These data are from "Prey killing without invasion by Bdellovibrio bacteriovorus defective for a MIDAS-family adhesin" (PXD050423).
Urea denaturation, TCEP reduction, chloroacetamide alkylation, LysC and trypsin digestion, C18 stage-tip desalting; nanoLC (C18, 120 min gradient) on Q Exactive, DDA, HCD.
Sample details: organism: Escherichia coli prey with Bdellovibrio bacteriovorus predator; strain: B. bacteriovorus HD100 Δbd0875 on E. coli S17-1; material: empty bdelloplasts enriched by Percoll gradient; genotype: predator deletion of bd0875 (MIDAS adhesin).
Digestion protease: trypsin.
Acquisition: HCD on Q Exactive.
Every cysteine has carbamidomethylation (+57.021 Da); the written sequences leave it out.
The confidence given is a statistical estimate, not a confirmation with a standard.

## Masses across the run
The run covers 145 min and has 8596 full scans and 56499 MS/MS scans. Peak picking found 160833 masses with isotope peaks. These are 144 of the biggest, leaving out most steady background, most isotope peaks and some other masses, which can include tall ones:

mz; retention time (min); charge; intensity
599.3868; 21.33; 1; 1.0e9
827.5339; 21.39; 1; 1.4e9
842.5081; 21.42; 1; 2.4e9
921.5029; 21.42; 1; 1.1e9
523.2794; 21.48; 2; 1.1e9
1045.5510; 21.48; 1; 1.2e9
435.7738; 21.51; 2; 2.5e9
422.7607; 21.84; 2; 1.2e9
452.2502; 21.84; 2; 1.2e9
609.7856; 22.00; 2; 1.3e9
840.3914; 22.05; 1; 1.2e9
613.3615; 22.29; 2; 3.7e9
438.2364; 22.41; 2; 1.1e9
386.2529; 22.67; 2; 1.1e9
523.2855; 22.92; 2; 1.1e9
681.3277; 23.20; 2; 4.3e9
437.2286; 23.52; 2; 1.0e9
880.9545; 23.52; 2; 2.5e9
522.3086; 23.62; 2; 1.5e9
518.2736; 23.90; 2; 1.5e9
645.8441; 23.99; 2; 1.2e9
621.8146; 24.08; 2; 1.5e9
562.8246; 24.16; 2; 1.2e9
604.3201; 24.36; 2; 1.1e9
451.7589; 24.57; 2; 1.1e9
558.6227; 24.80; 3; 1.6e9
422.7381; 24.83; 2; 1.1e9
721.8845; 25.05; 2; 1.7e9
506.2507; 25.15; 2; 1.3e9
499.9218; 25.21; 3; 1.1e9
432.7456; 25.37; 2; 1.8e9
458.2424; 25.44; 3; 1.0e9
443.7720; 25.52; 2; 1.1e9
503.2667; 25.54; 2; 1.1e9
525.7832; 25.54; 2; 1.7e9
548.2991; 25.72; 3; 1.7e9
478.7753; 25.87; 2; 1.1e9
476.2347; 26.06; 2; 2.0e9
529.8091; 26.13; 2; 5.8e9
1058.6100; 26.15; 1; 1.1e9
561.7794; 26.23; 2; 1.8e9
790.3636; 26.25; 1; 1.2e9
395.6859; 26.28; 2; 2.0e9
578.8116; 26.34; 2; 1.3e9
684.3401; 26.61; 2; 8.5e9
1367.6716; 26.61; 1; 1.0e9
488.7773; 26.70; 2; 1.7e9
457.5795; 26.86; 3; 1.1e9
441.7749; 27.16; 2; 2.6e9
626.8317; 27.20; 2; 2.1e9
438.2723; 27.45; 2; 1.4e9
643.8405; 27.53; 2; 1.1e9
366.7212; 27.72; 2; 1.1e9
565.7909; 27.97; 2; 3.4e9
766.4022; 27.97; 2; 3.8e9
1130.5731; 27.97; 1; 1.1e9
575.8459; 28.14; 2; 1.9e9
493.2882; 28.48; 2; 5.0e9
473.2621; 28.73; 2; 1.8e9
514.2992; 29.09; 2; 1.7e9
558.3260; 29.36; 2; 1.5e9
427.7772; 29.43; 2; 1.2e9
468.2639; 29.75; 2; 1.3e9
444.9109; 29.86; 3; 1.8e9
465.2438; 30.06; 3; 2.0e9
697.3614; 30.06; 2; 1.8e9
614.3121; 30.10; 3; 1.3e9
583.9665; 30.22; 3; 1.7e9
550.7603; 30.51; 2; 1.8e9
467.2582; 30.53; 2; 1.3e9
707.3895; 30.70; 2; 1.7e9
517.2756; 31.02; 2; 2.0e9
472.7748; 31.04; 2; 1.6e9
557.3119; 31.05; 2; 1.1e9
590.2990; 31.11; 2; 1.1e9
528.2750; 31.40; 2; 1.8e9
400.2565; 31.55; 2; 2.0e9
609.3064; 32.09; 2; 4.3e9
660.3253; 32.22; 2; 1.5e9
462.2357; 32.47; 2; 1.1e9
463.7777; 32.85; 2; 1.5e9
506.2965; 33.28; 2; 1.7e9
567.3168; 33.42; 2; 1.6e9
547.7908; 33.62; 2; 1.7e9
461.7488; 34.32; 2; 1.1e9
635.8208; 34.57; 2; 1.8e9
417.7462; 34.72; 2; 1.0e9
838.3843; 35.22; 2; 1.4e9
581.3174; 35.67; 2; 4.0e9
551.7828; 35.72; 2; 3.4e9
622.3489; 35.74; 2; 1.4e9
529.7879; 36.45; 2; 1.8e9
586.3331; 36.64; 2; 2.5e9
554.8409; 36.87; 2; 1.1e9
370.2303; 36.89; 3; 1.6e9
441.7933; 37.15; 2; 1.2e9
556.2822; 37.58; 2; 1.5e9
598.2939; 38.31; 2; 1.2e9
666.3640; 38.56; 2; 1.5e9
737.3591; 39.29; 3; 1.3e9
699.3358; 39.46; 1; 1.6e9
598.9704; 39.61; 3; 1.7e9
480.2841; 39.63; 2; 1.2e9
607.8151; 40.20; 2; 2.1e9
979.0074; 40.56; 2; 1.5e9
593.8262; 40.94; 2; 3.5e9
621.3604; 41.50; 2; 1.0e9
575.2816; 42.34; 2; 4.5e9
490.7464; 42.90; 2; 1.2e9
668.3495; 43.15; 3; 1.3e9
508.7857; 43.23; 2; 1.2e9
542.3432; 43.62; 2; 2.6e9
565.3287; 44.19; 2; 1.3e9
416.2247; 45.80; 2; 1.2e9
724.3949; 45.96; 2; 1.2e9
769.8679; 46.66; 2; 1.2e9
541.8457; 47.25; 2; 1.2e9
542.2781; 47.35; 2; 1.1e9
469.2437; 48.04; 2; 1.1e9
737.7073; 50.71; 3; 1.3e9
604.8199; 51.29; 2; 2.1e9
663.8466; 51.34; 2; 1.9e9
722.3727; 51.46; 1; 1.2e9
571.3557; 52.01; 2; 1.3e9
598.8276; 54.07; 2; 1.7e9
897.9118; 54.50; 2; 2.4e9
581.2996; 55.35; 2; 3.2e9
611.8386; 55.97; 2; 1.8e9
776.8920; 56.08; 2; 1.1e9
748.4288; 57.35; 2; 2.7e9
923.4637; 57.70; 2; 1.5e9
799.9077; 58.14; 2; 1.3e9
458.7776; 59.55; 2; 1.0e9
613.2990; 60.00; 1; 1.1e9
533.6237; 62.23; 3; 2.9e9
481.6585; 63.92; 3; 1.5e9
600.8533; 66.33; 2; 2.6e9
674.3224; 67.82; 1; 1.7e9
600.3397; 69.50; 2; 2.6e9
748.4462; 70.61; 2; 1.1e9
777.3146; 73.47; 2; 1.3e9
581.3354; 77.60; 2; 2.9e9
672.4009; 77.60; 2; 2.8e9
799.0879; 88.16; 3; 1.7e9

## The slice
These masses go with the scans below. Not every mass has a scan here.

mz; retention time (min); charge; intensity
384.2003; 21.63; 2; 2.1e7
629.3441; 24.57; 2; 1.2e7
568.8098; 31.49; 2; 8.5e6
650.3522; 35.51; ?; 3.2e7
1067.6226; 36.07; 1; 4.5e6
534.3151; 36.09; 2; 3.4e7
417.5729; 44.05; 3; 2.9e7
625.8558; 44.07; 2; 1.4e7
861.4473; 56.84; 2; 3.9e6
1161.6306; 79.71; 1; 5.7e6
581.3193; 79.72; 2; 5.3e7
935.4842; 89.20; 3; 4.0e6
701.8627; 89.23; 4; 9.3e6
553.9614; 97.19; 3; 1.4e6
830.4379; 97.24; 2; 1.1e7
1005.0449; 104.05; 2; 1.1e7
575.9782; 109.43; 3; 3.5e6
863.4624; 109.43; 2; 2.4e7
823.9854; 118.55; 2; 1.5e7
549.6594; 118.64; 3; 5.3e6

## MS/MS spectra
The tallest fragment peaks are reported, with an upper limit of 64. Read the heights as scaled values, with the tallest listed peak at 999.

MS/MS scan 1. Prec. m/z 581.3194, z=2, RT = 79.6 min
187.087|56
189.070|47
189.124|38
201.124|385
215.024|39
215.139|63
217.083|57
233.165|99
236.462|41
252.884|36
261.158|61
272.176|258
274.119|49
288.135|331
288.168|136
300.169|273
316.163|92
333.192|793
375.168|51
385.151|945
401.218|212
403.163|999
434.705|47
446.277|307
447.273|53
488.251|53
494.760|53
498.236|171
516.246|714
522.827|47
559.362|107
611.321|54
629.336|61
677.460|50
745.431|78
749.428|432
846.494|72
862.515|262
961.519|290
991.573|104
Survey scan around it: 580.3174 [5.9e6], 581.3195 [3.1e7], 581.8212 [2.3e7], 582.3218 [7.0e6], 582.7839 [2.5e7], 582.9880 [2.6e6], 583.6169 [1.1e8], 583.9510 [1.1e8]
Candidate: TVDTWLIWK (firm, 99%)
Assignments:
187.087|56 <none>
189.070|47 <none>
189.124|38 <none>
201.124|385 <b2>
215.024|39 <none>
215.139|63 <none>
217.083|57 <none>
233.165|99 <none>
236.462|41 <none>
252.884|36 <none>
261.158|61 <none>
272.176|258 <none>
274.119|49 <none>
288.135|331 <none>
288.168|136 <none>
300.169|273 <none>
316.163|92 <y2-NH3>
333.192|793 <y2>
375.168|51 <none>
385.151|945 <internal DTW-H2O>
401.218|212 <internal TWL>
403.163|999 <internal DTW>
434.705|47 <none>
446.277|307 <y3>
447.273|53 <none>
488.251|53 <none>
494.760|53 <none>
498.236|171 <none>
516.246|714 <internal DTWL>
522.827|47 <none>
559.362|107 <y4>
611.321|54 <none>
629.336|61 <none>
677.460|50 <none>
745.431|78 <y5>
749.428|432 <none>
846.494|72 <y6>
862.515|262 <none>
961.519|290 <y7>
991.573|104 <none>

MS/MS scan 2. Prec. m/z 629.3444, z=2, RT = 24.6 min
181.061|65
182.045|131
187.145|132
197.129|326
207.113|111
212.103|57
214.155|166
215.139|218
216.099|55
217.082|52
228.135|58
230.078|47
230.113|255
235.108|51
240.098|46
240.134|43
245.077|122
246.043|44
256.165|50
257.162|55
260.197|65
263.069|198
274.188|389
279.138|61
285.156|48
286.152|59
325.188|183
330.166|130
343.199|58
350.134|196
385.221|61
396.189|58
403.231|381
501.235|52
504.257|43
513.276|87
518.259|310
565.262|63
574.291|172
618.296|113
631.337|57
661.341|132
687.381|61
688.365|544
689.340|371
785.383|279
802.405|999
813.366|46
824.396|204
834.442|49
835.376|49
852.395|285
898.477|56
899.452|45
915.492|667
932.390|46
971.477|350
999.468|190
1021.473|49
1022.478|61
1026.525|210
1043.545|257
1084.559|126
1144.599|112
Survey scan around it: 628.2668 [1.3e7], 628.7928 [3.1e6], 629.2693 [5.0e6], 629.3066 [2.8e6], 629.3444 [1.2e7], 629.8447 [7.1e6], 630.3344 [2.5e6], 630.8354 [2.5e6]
Candidate: ITQINGIDEVR (firm, 99%)
Assignments:
181.061|65 <none>
182.045|131 <none>
187.145|132 <a2>
197.129|326 <b2-H2O>
207.113|111 <none>
212.103|57 <internal TQ-H2O>
214.155|166 <none>
215.139|218 <b2>
216.099|55 <none>
217.082|52 <internal DE-CO>
228.135|58 <internal IN>
230.078|47 <none>
230.113|255 <internal TQ>
235.108|51 <none>
240.098|46 <none>
240.134|43 <none>
245.077|122 <internal DE>
246.043|44 <none>
256.165|50 <none>
257.162|55 <y2-NH3>
260.197|65 <none>
263.069|198 <none>
274.188|389 <y2>
279.138|61 <none>
285.156|48 <internal ING>
286.152|59 <none>
325.188|183 <b3-H2O>
330.166|130 <none>
343.199|58 <b3>
350.134|196 <none>
385.221|61 <y3-H2O>
396.189|58 <none>
403.231|381 <y3>
501.235|52 <y4-NH3>
504.257|43 <none>
513.276|87 <y9-H2O 2+>
518.259|310 <y4>
565.262|63 <none>
574.291|172 <none>
618.296|113 <none>
631.337|57 <y5>
661.341|132 <none>
687.381|61 <none>
688.365|544 <y6>
689.340|371 <none>
785.383|279 <y7-NH3>
802.405|999 <y7>
813.366|46 <none>
824.396|204 <none>
834.442|49 <none>
835.376|49 <none>
852.395|285 <none>
898.477|56 <none>
899.452|45 <none>
915.492|667 <y8>
932.390|46 <none>
971.477|350 <none>
999.468|190 <none>
1021.473|49 <none>
1022.478|61 <none>
1026.525|210 <y9-NH3>
1043.545|257 <y9>
1084.559|126 <none>
1144.599|112 <y10>

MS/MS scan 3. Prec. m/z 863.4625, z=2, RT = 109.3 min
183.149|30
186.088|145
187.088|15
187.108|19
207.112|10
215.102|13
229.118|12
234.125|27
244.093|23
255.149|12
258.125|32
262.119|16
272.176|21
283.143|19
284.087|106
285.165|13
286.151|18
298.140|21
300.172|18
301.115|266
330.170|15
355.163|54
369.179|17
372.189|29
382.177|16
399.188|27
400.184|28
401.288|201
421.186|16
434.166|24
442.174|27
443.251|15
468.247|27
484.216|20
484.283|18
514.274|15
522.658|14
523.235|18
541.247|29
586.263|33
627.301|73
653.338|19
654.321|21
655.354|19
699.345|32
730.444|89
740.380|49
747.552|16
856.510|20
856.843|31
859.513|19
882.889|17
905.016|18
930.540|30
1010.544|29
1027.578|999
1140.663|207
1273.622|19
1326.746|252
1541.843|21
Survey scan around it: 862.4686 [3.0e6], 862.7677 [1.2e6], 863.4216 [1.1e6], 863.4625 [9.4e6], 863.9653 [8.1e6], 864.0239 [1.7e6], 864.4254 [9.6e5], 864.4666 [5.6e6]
Candidate: GQDVWLPAETLDLIR (firm, 99%)
Assignments:
183.149|30 <none>
186.088|145 <b2>
187.088|15 <none>
187.108|19 <internal DV-CO>
207.112|10 <none>
215.102|13 <internal DV>
229.118|12 <internal LD>
234.125|27 <none>
244.093|23 <internal QD>
255.149|12 <none>
258.125|32 <none>
262.119|16 <none>
272.176|21 <internal WL-CO>
283.143|19 <none>
284.087|106 <b3-NH3>
285.165|13 <none>
286.151|18 <none>
298.140|21 <internal PAE>
300.172|18 <internal WL>
301.115|266 <b3>
330.170|15 <none>
355.163|54 <none>
369.179|17 <none>
372.189|29 <a4>
382.177|16 <b4-H2O>
399.188|27 <internal PAET>
400.184|28 <b4>
401.288|201 <y3>
421.186|16 <none>
434.166|24 <none>
442.174|27 <none>
443.251|15 <internal TLDL>
468.247|27 <none>
484.216|20 <none>
484.283|18 <none>
514.274|15 <none>
522.658|14 <none>
523.235|18 <none>
541.247|29 <none>
586.263|33 <b5>
627.301|73 <internal PAETLD>
653.338|19 <none>
654.321|21 <none>
655.354|19 <none>
699.345|32 <b6>
730.444|89 <y6>
740.380|49 <none>
747.552|16 <none>
856.510|20 <none>
856.843|31 <none>
859.513|19 <none>
882.889|17 <none>
905.016|18 <none>
930.540|30 <none>
1010.544|29 <none>
1027.578|999 <y9>
1140.663|207 <y10>
1273.622|19 <none>
1326.746|252 <y11>
1541.843|21 <none>

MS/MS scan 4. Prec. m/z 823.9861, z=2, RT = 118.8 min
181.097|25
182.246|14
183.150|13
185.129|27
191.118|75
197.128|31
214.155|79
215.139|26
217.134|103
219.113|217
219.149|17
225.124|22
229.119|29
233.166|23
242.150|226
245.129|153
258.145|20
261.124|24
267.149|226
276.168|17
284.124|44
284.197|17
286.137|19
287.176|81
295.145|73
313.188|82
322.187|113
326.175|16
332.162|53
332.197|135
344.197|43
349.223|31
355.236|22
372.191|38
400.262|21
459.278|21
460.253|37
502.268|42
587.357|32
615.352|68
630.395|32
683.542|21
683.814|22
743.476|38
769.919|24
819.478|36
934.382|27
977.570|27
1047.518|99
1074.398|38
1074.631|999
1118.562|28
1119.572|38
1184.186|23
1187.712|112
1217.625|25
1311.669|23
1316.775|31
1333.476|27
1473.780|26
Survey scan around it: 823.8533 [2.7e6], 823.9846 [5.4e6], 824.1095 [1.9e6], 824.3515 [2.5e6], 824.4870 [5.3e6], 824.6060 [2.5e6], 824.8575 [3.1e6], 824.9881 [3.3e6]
Candidate: FAIQIPYALGIIATR (firm, 99%)
Assignments:
181.097|25 <none>
182.246|14 <none>
183.150|13 <none>
185.129|27 <internal AI>
191.118|75 <a2>
197.128|31 <none>
214.155|79 <internal IQ-CO>
215.139|26 <none>
217.134|103 <none>
219.113|217 <b2>
219.149|17 <none>
225.124|22 <none>
229.119|29 <none>
233.166|23 <none>
242.150|226 <internal IQ>
245.129|153 <none>
258.145|20 <none>
261.124|24 <internal PY>
267.149|226 <none>
276.168|17 <y2>
284.124|44 <none>
284.197|17 <internal LGI>
286.137|19 <none>
287.176|81 <none>
295.145|73 <none>
313.188|82 <internal AIQ>
322.187|113 <none>
326.175|16 <none>
332.162|53 <internal PYA>
332.197|135 <b3>
344.197|43 <none>
349.223|31 <none>
355.236|22 <internal IQI>
372.191|38 <none>
400.262|21 <none>
459.278|21 <none>
460.253|37 <b4>
502.268|42 <internal QIPY>
587.357|32 <none>
615.352|68 <internal PYALGI>
630.395|32 <y6>
683.542|21 <none>
683.814|22 <none>
743.476|38 <y7>
769.919|24 <none>
819.478|36 <none>
934.382|27 <none>
977.570|27 <y9>
1047.518|99 <none>
1074.398|38 <none>
1074.631|999 <y10>
1118.562|28 <none>
1119.572|38 <none>
1184.186|23 <none>
1187.712|112 <y11>
1217.625|25 <none>
1311.669|23 <none>
1316.775|31 <none>
1333.476|27 <none>
1473.780|26 <none>

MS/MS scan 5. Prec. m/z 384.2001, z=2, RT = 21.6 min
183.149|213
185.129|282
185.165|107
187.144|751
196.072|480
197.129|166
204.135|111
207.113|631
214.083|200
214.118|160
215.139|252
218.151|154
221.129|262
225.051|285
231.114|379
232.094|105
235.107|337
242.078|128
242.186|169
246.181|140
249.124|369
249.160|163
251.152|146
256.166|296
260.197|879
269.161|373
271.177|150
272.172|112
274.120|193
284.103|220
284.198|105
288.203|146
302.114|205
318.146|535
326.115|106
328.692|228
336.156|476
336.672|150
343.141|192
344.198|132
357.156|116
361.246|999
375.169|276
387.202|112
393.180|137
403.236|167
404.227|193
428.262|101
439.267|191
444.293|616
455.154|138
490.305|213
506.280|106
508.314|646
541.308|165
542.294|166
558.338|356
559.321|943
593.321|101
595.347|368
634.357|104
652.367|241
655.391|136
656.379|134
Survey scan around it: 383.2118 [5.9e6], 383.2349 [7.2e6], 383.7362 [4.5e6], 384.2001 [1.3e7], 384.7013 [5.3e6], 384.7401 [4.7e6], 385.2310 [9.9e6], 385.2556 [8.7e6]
Candidate: DGSFTIK (firm, 99%)
Assignments:
183.149|213 <none>
185.129|282 <none>
185.165|107 <none>
187.144|751 <none>
196.072|480 <none>
197.129|166 <none>
204.135|111 <none>
207.113|631 <none>
214.083|200 <none>
214.118|160 <none>
215.139|252 <none>
218.151|154 <none>
221.129|262 <none>
225.051|285 <none>
231.114|379 <none>
232.094|105 <a3>
235.107|337 <none>
242.078|128 <b3-H2O>
242.186|169 <y2-H2O>
246.181|140 <none>
249.124|369 <none>
249.160|163 <none>
251.152|146 <none>
256.166|296 <none>
260.197|879 <y2>
269.161|373 <none>
271.177|150 <none>
272.172|112 <none>
274.120|193 <none>
284.103|220 <none>
284.198|105 <none>
288.203|146 <none>
302.114|205 <none>
318.146|535 <internal SFT-H2O>
326.115|106 <none>
328.692|228 <none>
336.156|476 <internal SFT>
336.672|150 <none>
343.141|192 <none>
344.198|132 <none>
357.156|116 <none>
361.246|999 <y3>
375.169|276 <none>
387.202|112 <none>
393.180|137 <internal GSFT>
403.236|167 <none>
404.227|193 <none>
428.262|101 <none>
439.267|191 <none>
444.293|616 <none>
455.154|138 <none>
490.305|213 <y4-H2O>
506.280|106 <none>
508.314|646 <y4>
541.308|165 <none>
542.294|166 <none>
558.338|356 <none>
559.321|943 <none>
593.321|101 <none>
595.347|368 <y5>
634.357|104 <y6-H2O>
652.367|241 <y6>
655.391|136 <none>
656.379|134 <none>

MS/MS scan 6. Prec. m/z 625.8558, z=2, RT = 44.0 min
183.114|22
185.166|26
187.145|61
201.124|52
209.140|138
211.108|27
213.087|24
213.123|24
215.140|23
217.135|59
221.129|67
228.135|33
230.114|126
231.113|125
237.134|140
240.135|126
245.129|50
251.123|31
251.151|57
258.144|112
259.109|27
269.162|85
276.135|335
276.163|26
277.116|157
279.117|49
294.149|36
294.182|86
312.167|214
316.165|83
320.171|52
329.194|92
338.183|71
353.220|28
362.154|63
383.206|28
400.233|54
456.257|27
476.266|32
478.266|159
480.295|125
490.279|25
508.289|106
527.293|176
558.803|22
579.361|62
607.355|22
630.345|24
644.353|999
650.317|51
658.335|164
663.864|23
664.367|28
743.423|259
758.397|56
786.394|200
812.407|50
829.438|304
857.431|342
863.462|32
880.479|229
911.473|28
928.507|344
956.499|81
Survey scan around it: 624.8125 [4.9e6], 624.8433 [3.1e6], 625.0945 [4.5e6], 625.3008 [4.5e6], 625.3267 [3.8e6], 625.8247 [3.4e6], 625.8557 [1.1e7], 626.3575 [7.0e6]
Candidate: GLSIHVPFAPGR (firm, 99%)
Assignments:
183.114|22 <none>
185.166|26 <none>
187.145|61 <none>
201.124|52 <none>
209.140|138 <none>
211.108|27 <none>
213.087|24 <none>
213.123|24 <none>
215.140|23 <none>
217.135|59 <none>
221.129|67 <none>
228.135|33 <none>
230.114|126 <none>
231.113|125 <none>
237.134|140 <none>
240.135|126 <b3-H2O>
245.129|50 <none>
251.123|31 <none>
251.151|57 <none>
258.144|112 <b3>
259.109|27 <none>
269.162|85 <none>
276.135|335 <none>
276.163|26 <none>
277.116|157 <none>
279.117|49 <none>
294.149|36 <none>
294.182|86 <none>
312.167|214 <y3-NH3>
316.165|83 <internal PFA>
320.171|52 <internal SIH-H2O>
329.194|92 <y3>
338.183|71 <internal SIH>
353.220|28 <b4-H2O>
362.154|63 <none>
383.206|28 <y4-NH3>
400.233|54 <y4>
456.257|27 <none>
476.266|32 <none>
478.266|159 <none>
480.295|125 <a5>
490.279|25 <b5-H2O>
508.289|106 <b5>
527.293|176 <none>
558.803|22 <none>
579.361|62 <a6>
607.355|22 <b6>
630.345|24 <none>
644.353|999 <y6>
650.317|51 <none>
658.335|164 <none>
663.864|23 <none>
664.367|28 <none>
743.423|259 <y7>
758.397|56 <none>
786.394|200 <none>
812.407|50 <none>
829.438|304 <none>
857.431|342 <none>
863.462|32 <y8-NH3>
880.479|229 <y8>
911.473|28 <none>
928.507|344 <none>
956.499|81 <none>

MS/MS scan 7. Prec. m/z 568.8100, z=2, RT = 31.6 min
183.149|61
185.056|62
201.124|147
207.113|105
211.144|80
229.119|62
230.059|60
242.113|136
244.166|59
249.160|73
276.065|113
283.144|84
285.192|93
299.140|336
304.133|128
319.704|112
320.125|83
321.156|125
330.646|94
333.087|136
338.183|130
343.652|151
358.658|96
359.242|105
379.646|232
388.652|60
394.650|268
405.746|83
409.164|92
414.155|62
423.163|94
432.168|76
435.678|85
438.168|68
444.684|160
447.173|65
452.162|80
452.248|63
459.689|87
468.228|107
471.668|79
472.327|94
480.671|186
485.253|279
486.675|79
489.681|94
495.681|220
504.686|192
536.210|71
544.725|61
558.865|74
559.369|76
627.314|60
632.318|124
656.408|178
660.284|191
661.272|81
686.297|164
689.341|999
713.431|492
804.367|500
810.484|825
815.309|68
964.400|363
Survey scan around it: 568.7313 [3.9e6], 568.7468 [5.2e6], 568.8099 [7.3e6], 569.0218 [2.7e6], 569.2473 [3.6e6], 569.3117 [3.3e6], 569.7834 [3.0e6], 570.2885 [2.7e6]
Candidate: YYPGSPLIAR (firm, 99%)
Assignments:
183.149|61 <none>
185.056|62 <none>
201.124|147 <none>
207.113|105 <none>
211.144|80 <none>
229.119|62 <none>
230.059|60 <none>
242.113|136 <internal PGS>
244.166|59 <none>
249.160|73 <none>
276.065|113 <none>
283.144|84 <none>
285.192|93 <y5 2+>
299.140|336 <a2>
304.133|128 <none>
319.704|112 <y6-H2O 2+>
320.125|83 <none>
321.156|125 <none>
330.646|94 <none>
333.087|136 <none>
338.183|130 <none>
343.652|151 <none>
358.658|96 <none>
359.242|105 <y3>
379.646|232 <none>
388.652|60 <none>
394.650|268 <none>
405.746|83 <y8 2+>
409.164|92 <none>
414.155|62 <none>
423.163|94 <none>
432.168|76 <none>
435.678|85 <none>
438.168|68 <none>
444.684|160 <none>
447.173|65 <none>
452.162|80 <none>
452.248|63 <internal PGSPL>
459.689|87 <none>
468.228|107 <none>
471.668|79 <none>
472.327|94 <y4>
480.671|186 <none>
485.253|279 <none>
486.675|79 <none>
489.681|94 <none>
495.681|220 <none>
504.686|192 <none>
536.210|71 <none>
544.725|61 <none>
558.865|74 <none>
559.369|76 <none>
627.314|60 <none>
632.318|124 <none>
656.408|178 <y6>
660.284|191 <none>
661.272|81 <none>
686.297|164 <none>
689.341|999 <none>
713.431|492 <y7>
804.367|500 <none>
810.484|825 <y8>
815.309|68 <none>
964.400|363 <none>

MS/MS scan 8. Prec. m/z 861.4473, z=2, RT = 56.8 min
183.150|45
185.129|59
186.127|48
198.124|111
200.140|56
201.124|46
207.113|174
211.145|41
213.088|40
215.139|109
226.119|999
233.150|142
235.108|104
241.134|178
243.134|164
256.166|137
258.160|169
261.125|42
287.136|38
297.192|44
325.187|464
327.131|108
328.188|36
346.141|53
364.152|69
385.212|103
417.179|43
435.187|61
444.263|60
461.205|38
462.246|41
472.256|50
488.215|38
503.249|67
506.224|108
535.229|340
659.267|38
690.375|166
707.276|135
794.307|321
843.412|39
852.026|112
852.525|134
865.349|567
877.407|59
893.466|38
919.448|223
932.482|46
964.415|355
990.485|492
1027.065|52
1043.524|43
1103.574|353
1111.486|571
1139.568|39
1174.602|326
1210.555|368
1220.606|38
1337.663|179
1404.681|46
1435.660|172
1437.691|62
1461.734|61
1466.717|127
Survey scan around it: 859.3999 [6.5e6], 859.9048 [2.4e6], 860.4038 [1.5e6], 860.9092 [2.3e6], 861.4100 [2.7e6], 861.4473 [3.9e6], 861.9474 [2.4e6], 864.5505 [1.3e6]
Candidate: AAIEYAIANDRDSVTL (good, 90%)
Assignments:
183.150|45 <none>
185.129|59 <none>
186.127|48 <none>
198.124|111 <none>
200.140|56 <none>
201.124|46 <none>
207.113|174 <none>
211.145|41 <none>
213.088|40 <none>
215.139|109 <y2-H2O>
226.119|999 <none>
233.150|142 <y2>
235.108|104 <none>
241.134|178 <none>
243.134|164 <none>
256.166|137 <b3>
258.160|169 <none>
261.125|42 <none>
287.136|38 <none>
297.192|44 <none>
325.187|464 <none>
327.131|108 <none>
328.188|36 <none>
346.141|53 <internal EYA-H2O>
364.152|69 <internal EYA>
385.212|103 <b4>
417.179|43 <none>
435.187|61 <none>
444.263|60 <none>
461.205|38 <none>
462.246|41 <none>
472.256|50 <none>
488.215|38 <none>
503.249|67 <none>
506.224|108 <none>
535.229|340 <none>
659.267|38 <none>
690.375|166 <y6>
707.276|135 <none>
794.307|321 <none>
843.412|39 <none>
852.026|112 <none>
852.525|134 <none>
865.349|567 <none>
877.407|59 <none>
893.466|38 <none>
919.448|223 <y8>
932.482|46 <none>
964.415|355 <none>
990.485|492 <y9>
1027.065|52 <none>
1043.524|43 <none>
1103.574|353 <y10>
1111.486|571 <none>
1139.568|39 <none>
1174.602|326 <y11>
1210.555|368 <none>
1220.606|38 <none>
1337.663|179 <y12>
1404.681|46 <none>
1435.660|172 <none>
1437.691|62 <none>
1461.734|61 <none>
1466.717|127 <y13>

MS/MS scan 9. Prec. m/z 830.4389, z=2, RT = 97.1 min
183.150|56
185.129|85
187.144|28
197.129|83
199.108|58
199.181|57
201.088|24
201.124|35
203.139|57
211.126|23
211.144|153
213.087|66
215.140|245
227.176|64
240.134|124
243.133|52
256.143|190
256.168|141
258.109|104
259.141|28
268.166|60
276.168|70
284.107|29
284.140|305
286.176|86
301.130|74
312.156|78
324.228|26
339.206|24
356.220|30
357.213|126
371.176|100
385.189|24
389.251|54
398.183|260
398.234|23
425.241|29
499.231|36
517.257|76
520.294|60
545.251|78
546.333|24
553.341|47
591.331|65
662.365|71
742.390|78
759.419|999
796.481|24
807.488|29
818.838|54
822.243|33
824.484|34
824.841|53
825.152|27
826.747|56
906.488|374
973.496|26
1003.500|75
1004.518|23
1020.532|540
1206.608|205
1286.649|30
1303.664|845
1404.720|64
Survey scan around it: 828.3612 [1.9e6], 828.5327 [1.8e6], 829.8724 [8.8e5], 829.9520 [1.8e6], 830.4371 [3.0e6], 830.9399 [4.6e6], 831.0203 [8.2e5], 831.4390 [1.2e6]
Candidate: AAITPWNFPAAMITR (firm, 99%)
Assignments:
183.150|56 <none>
185.129|85 <internal AI>
187.144|28 <internal IT-CO>
197.129|83 <internal IT-H2O>
199.108|58 <internal TP>
199.181|57 <none>
201.088|24 <none>
201.124|35 <none>
203.139|57 <none>
211.126|23 <none>
211.144|153 <none>
213.087|66 <none>
215.140|245 <internal IT>
227.176|64 <none>
240.134|124 <internal PAA>
243.133|52 <none>
256.143|190 <internal PW-CO>
256.168|141 <b3>
258.109|104 <none>
259.141|28 <y2-NH3>
268.166|60 <internal AIT-H2O>
276.168|70 <y2>
284.107|29 <none>
284.140|305 <internal PW>
286.176|86 <internal AIT>
301.130|74 <internal WN>
312.156|78 <none>
324.228|26 <none>
339.206|24 <b4-H2O>
356.220|30 <none>
357.213|126 <b4>
371.176|100 <internal PAAM>
385.189|24 <internal TPW>
389.251|54 <y3>
398.183|260 <internal PWN>
398.234|23 <none>
425.241|29 <none>
499.231|36 <internal TPWN>
517.257|76 <none>
520.294|60 <y4>
545.251|78 <internal PWNF>
546.333|24 <none>
553.341|47 <none>
591.331|65 <y5>
662.365|71 <y6>
742.390|78 <y7-NH3>
759.419|999 <y7>
796.481|24 <none>
807.488|29 <none>
818.838|54 <none>
822.243|33 <none>
824.484|34 <none>
824.841|53 <none>
825.152|27 <none>
826.747|56 <none>
906.488|374 <y8>
973.496|26 <none>
1003.500|75 <y9-NH3>
1004.518|23 <none>
1020.532|540 <y9>
1206.608|205 <y10>
1286.649|30 <y11-NH3>
1303.664|845 <y11>
1404.720|64 <y12>

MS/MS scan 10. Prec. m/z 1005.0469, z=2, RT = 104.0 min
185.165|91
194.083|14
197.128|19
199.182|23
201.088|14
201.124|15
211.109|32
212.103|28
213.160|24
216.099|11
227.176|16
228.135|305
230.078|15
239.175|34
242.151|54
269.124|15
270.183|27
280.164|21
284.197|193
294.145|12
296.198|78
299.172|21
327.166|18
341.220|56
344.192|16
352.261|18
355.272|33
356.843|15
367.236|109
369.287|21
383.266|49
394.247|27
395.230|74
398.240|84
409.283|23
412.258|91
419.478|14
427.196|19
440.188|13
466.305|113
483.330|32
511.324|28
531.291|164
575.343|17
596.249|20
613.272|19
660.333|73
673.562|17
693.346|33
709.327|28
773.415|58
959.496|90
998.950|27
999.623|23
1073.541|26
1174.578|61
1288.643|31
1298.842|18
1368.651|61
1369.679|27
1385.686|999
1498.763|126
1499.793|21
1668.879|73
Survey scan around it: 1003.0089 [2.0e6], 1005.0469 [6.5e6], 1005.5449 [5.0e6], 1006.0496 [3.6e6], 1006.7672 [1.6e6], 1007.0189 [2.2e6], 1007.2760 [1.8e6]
Candidate: VQIGLLPNTNWLEGAVER (firm, 99%)
Assignments:
185.165|91 <none>
194.083|14 <none>
197.128|19 <none>
199.182|23 <internal LL-CO>
201.088|14 <none>
201.124|15 <none>
211.109|32 <b2-NH3>
212.103|28 <internal PN>
213.160|24 <none>
216.099|11 <internal NT>
227.176|16 <internal LL>
228.135|305 <b2>
230.078|15 <none>
239.175|34 <none>
242.151|54 <internal QI>
269.124|15 <none>
270.183|27 <none>
280.164|21 <none>
284.197|193 <internal IGL>
294.145|12 <none>
296.198|78 <none>
299.172|21 <internal QIG>
327.166|18 <none>
341.220|56 <b3>
344.192|16 <none>
352.261|18 <none>
355.272|33 <none>
356.843|15 <none>
367.236|109 <none>
369.287|21 <none>
383.266|49 <none>
394.247|27 <none>
395.230|74 <none>
398.240|84 <b4>
409.283|23 <none>
412.258|91 <internal QIGL>
419.478|14 <none>
427.196|19 <internal PNTN>
440.188|13 <none>
466.305|113 <none>
483.330|32 <a5>
511.324|28 <b5>
531.291|164 <y5>
575.343|17 <none>
596.249|20 <none>
613.272|19 <internal PNTNW>
660.333|73 <y6>
673.562|17 <none>
693.346|33 <y12 2+>
709.327|28 <none>
773.415|58 <y7>
959.496|90 <y8>
998.950|27 <none>
999.623|23 <none>
1073.541|26 <y9>
1174.578|61 <y10>
1288.643|31 <y11>
1298.842|18 <none>
1368.651|61 <y12-NH3>
1369.679|27 <none>
1385.686|999 <y12>
1498.763|126 <y13>
1499.793|21 <none>
1668.879|73 <y15>

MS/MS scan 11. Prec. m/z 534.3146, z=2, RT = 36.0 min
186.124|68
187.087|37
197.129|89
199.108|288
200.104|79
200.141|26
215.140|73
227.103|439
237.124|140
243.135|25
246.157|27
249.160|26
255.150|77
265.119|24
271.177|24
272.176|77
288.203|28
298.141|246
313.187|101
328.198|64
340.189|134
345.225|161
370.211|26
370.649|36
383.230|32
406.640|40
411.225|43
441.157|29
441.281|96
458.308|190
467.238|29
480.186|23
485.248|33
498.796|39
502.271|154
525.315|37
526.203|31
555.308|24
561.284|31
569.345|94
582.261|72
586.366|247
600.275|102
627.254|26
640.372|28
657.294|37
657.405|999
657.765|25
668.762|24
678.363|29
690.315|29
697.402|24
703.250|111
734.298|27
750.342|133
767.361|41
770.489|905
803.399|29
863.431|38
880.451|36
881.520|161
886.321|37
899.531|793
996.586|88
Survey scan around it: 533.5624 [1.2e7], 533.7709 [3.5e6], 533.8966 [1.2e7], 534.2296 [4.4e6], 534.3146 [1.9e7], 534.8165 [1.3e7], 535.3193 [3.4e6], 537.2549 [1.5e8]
Candidate: APEIAQLGLR (firm, 99%)
Assignments:
186.124|68 <none>
187.087|37 <none>
197.129|89 <none>
199.108|288 <internal PE-CO>
200.104|79 <internal AQ>
200.141|26 <none>
215.140|73 <internal EI-CO>
227.103|439 <internal PE>
237.124|140 <none>
243.135|25 <internal EI>
246.157|27 <none>
249.160|26 <none>
255.150|77 <none>
265.119|24 <none>
271.177|24 <y2-NH3>
272.176|77 <none>
288.203|28 <y2>
298.141|246 <b3>
313.187|101 <internal IAQ>
328.198|64 <y3-NH3>
340.189|134 <internal PEI>
345.225|161 <y3>
370.211|26 <internal AQLG>
370.649|36 <none>
383.230|32 <a4>
406.640|40 <none>
411.225|43 <b4>
441.157|29 <none>
441.281|96 <y4-NH3>
458.308|190 <y4>
467.238|29 <none>
480.186|23 <none>
485.248|33 <none>
498.796|39 <y9 2+>
502.271|154 <none>
525.315|37 <none>
526.203|31 <none>
555.308|24 <none>
561.284|31 <none>
569.345|94 <y5-NH3>
582.261|72 <none>
586.366|247 <y5>
600.275|102 <none>
627.254|26 <none>
640.372|28 <y6-NH3>
657.294|37 <none>
657.405|999 <y6>
657.765|25 <none>
668.762|24 <none>
678.363|29 <none>
690.315|29 <none>
697.402|24 <none>
703.250|111 <none>
734.298|27 <none>
750.342|133 <none>
767.361|41 <none>
770.489|905 <y7>
803.399|29 <none>
863.431|38 <none>
880.451|36 <none>
881.520|161 <y8-H2O>
886.321|37 <none>
899.531|793 <y8>
996.586|88 <y9>

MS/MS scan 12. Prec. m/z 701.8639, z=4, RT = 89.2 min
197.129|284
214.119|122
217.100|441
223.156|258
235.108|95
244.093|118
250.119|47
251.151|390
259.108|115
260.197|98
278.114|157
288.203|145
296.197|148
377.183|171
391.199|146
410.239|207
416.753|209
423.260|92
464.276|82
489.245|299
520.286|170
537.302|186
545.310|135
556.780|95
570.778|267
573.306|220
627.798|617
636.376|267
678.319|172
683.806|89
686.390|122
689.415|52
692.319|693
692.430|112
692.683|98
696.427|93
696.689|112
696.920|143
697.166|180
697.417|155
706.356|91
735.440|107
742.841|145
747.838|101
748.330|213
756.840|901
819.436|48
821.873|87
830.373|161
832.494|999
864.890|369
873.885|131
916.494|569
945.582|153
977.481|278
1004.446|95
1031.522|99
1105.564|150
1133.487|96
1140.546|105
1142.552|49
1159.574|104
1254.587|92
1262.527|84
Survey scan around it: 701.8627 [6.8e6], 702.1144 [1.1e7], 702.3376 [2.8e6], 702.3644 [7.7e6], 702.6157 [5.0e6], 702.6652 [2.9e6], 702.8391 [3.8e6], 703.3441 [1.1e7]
Candidate: HLGRPTEGEYNEEFSLLPVVNYLK (firm, 99%)
Assignments:
197.129|284 <internal PV>
214.119|122 <internal VN>
217.100|441 <none>
223.156|258 <a2>
235.108|95 <internal FS>
244.093|118 <internal NE>
250.119|47 <internal YN-CO>
251.151|390 <b2>
259.108|115 <none>
260.197|98 <y2>
278.114|157 <internal YN>
288.203|145 <none>
296.197|148 <internal PVV>
377.183|171 <internal VNY>
391.199|146 <internal NYL>
410.239|207 <internal PVVN>
416.753|209 <y7 2+>
423.260|92 <y3>
464.276|82 <b4>
489.245|299 <b9 2+>
520.286|170 <none>
537.302|186 <y4>
545.310|135 <none>
556.780|95 <none>
570.778|267 <b10 2+>
573.306|220 <internal PVVNY>
627.798|617 <b11 2+>
636.376|267 <y5>
678.319|172 <none>
683.806|89 <b12-NH3 2+>
686.390|122 <internal PVVNYL>
689.415|52 <none>
692.319|693 <b12 2+>
692.430|112 <none>
692.683|98 <none>
696.427|93 <none>
696.689|112 <none>
696.920|143 <none>
697.166|180 <none>
697.417|155 <none>
706.356|91 <none>
735.440|107 <y6>
742.841|145 <none>
747.838|101 <b13-H2O 2+>
748.330|213 <b13-NH3 2+>
756.840|901 <b13 2+>
819.436|48 <none>
821.873|87 <none>
830.373|161 <b14 2+>
832.494|999 <y7>
864.890|369 <b15-H2O 2+>
873.885|131 <b15 2+>
916.494|569 <none>
945.582|153 <y8>
977.481|278 <b9>
1004.446|95 <none>
1031.522|99 <none>
1105.564|150 <none>
1133.487|96 <none>
1140.546|105 <b10>
1142.552|49 <none>
1159.574|104 <none>
1254.587|92 <b11>
1262.527|84 <none>

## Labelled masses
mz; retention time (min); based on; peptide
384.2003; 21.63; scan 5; DGSFTIK
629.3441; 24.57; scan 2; ITQINGIDEVR
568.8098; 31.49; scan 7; YYPGSPLIAR
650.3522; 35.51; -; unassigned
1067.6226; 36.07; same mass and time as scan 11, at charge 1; APEIAQLGLR
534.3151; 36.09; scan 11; APEIAQLGLR
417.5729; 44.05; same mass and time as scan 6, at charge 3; GLSIHVPFAPGR
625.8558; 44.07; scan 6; GLSIHVPFAPGR
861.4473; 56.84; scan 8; AAIEYAIANDRDSVTL
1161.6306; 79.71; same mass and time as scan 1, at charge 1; TVDTWLIWK
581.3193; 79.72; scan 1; TVDTWLIWK
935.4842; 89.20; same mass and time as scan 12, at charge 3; HLGRPTEGEYNEEFSLLPVVNYLK
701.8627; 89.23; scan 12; HLGRPTEGEYNEEFSLLPVVNYLK
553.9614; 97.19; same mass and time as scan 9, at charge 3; AAITPWNFPAAMITR
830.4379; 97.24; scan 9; AAITPWNFPAAMITR
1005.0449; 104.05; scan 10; VQIGLLPNTNWLEGAVER
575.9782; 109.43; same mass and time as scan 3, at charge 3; GQDVWLPAETLDLIR
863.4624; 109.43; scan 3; GQDVWLPAETLDLIR
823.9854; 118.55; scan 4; FAIQIPYALGIIATR
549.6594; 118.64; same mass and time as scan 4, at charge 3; FAIQIPYALGIIATR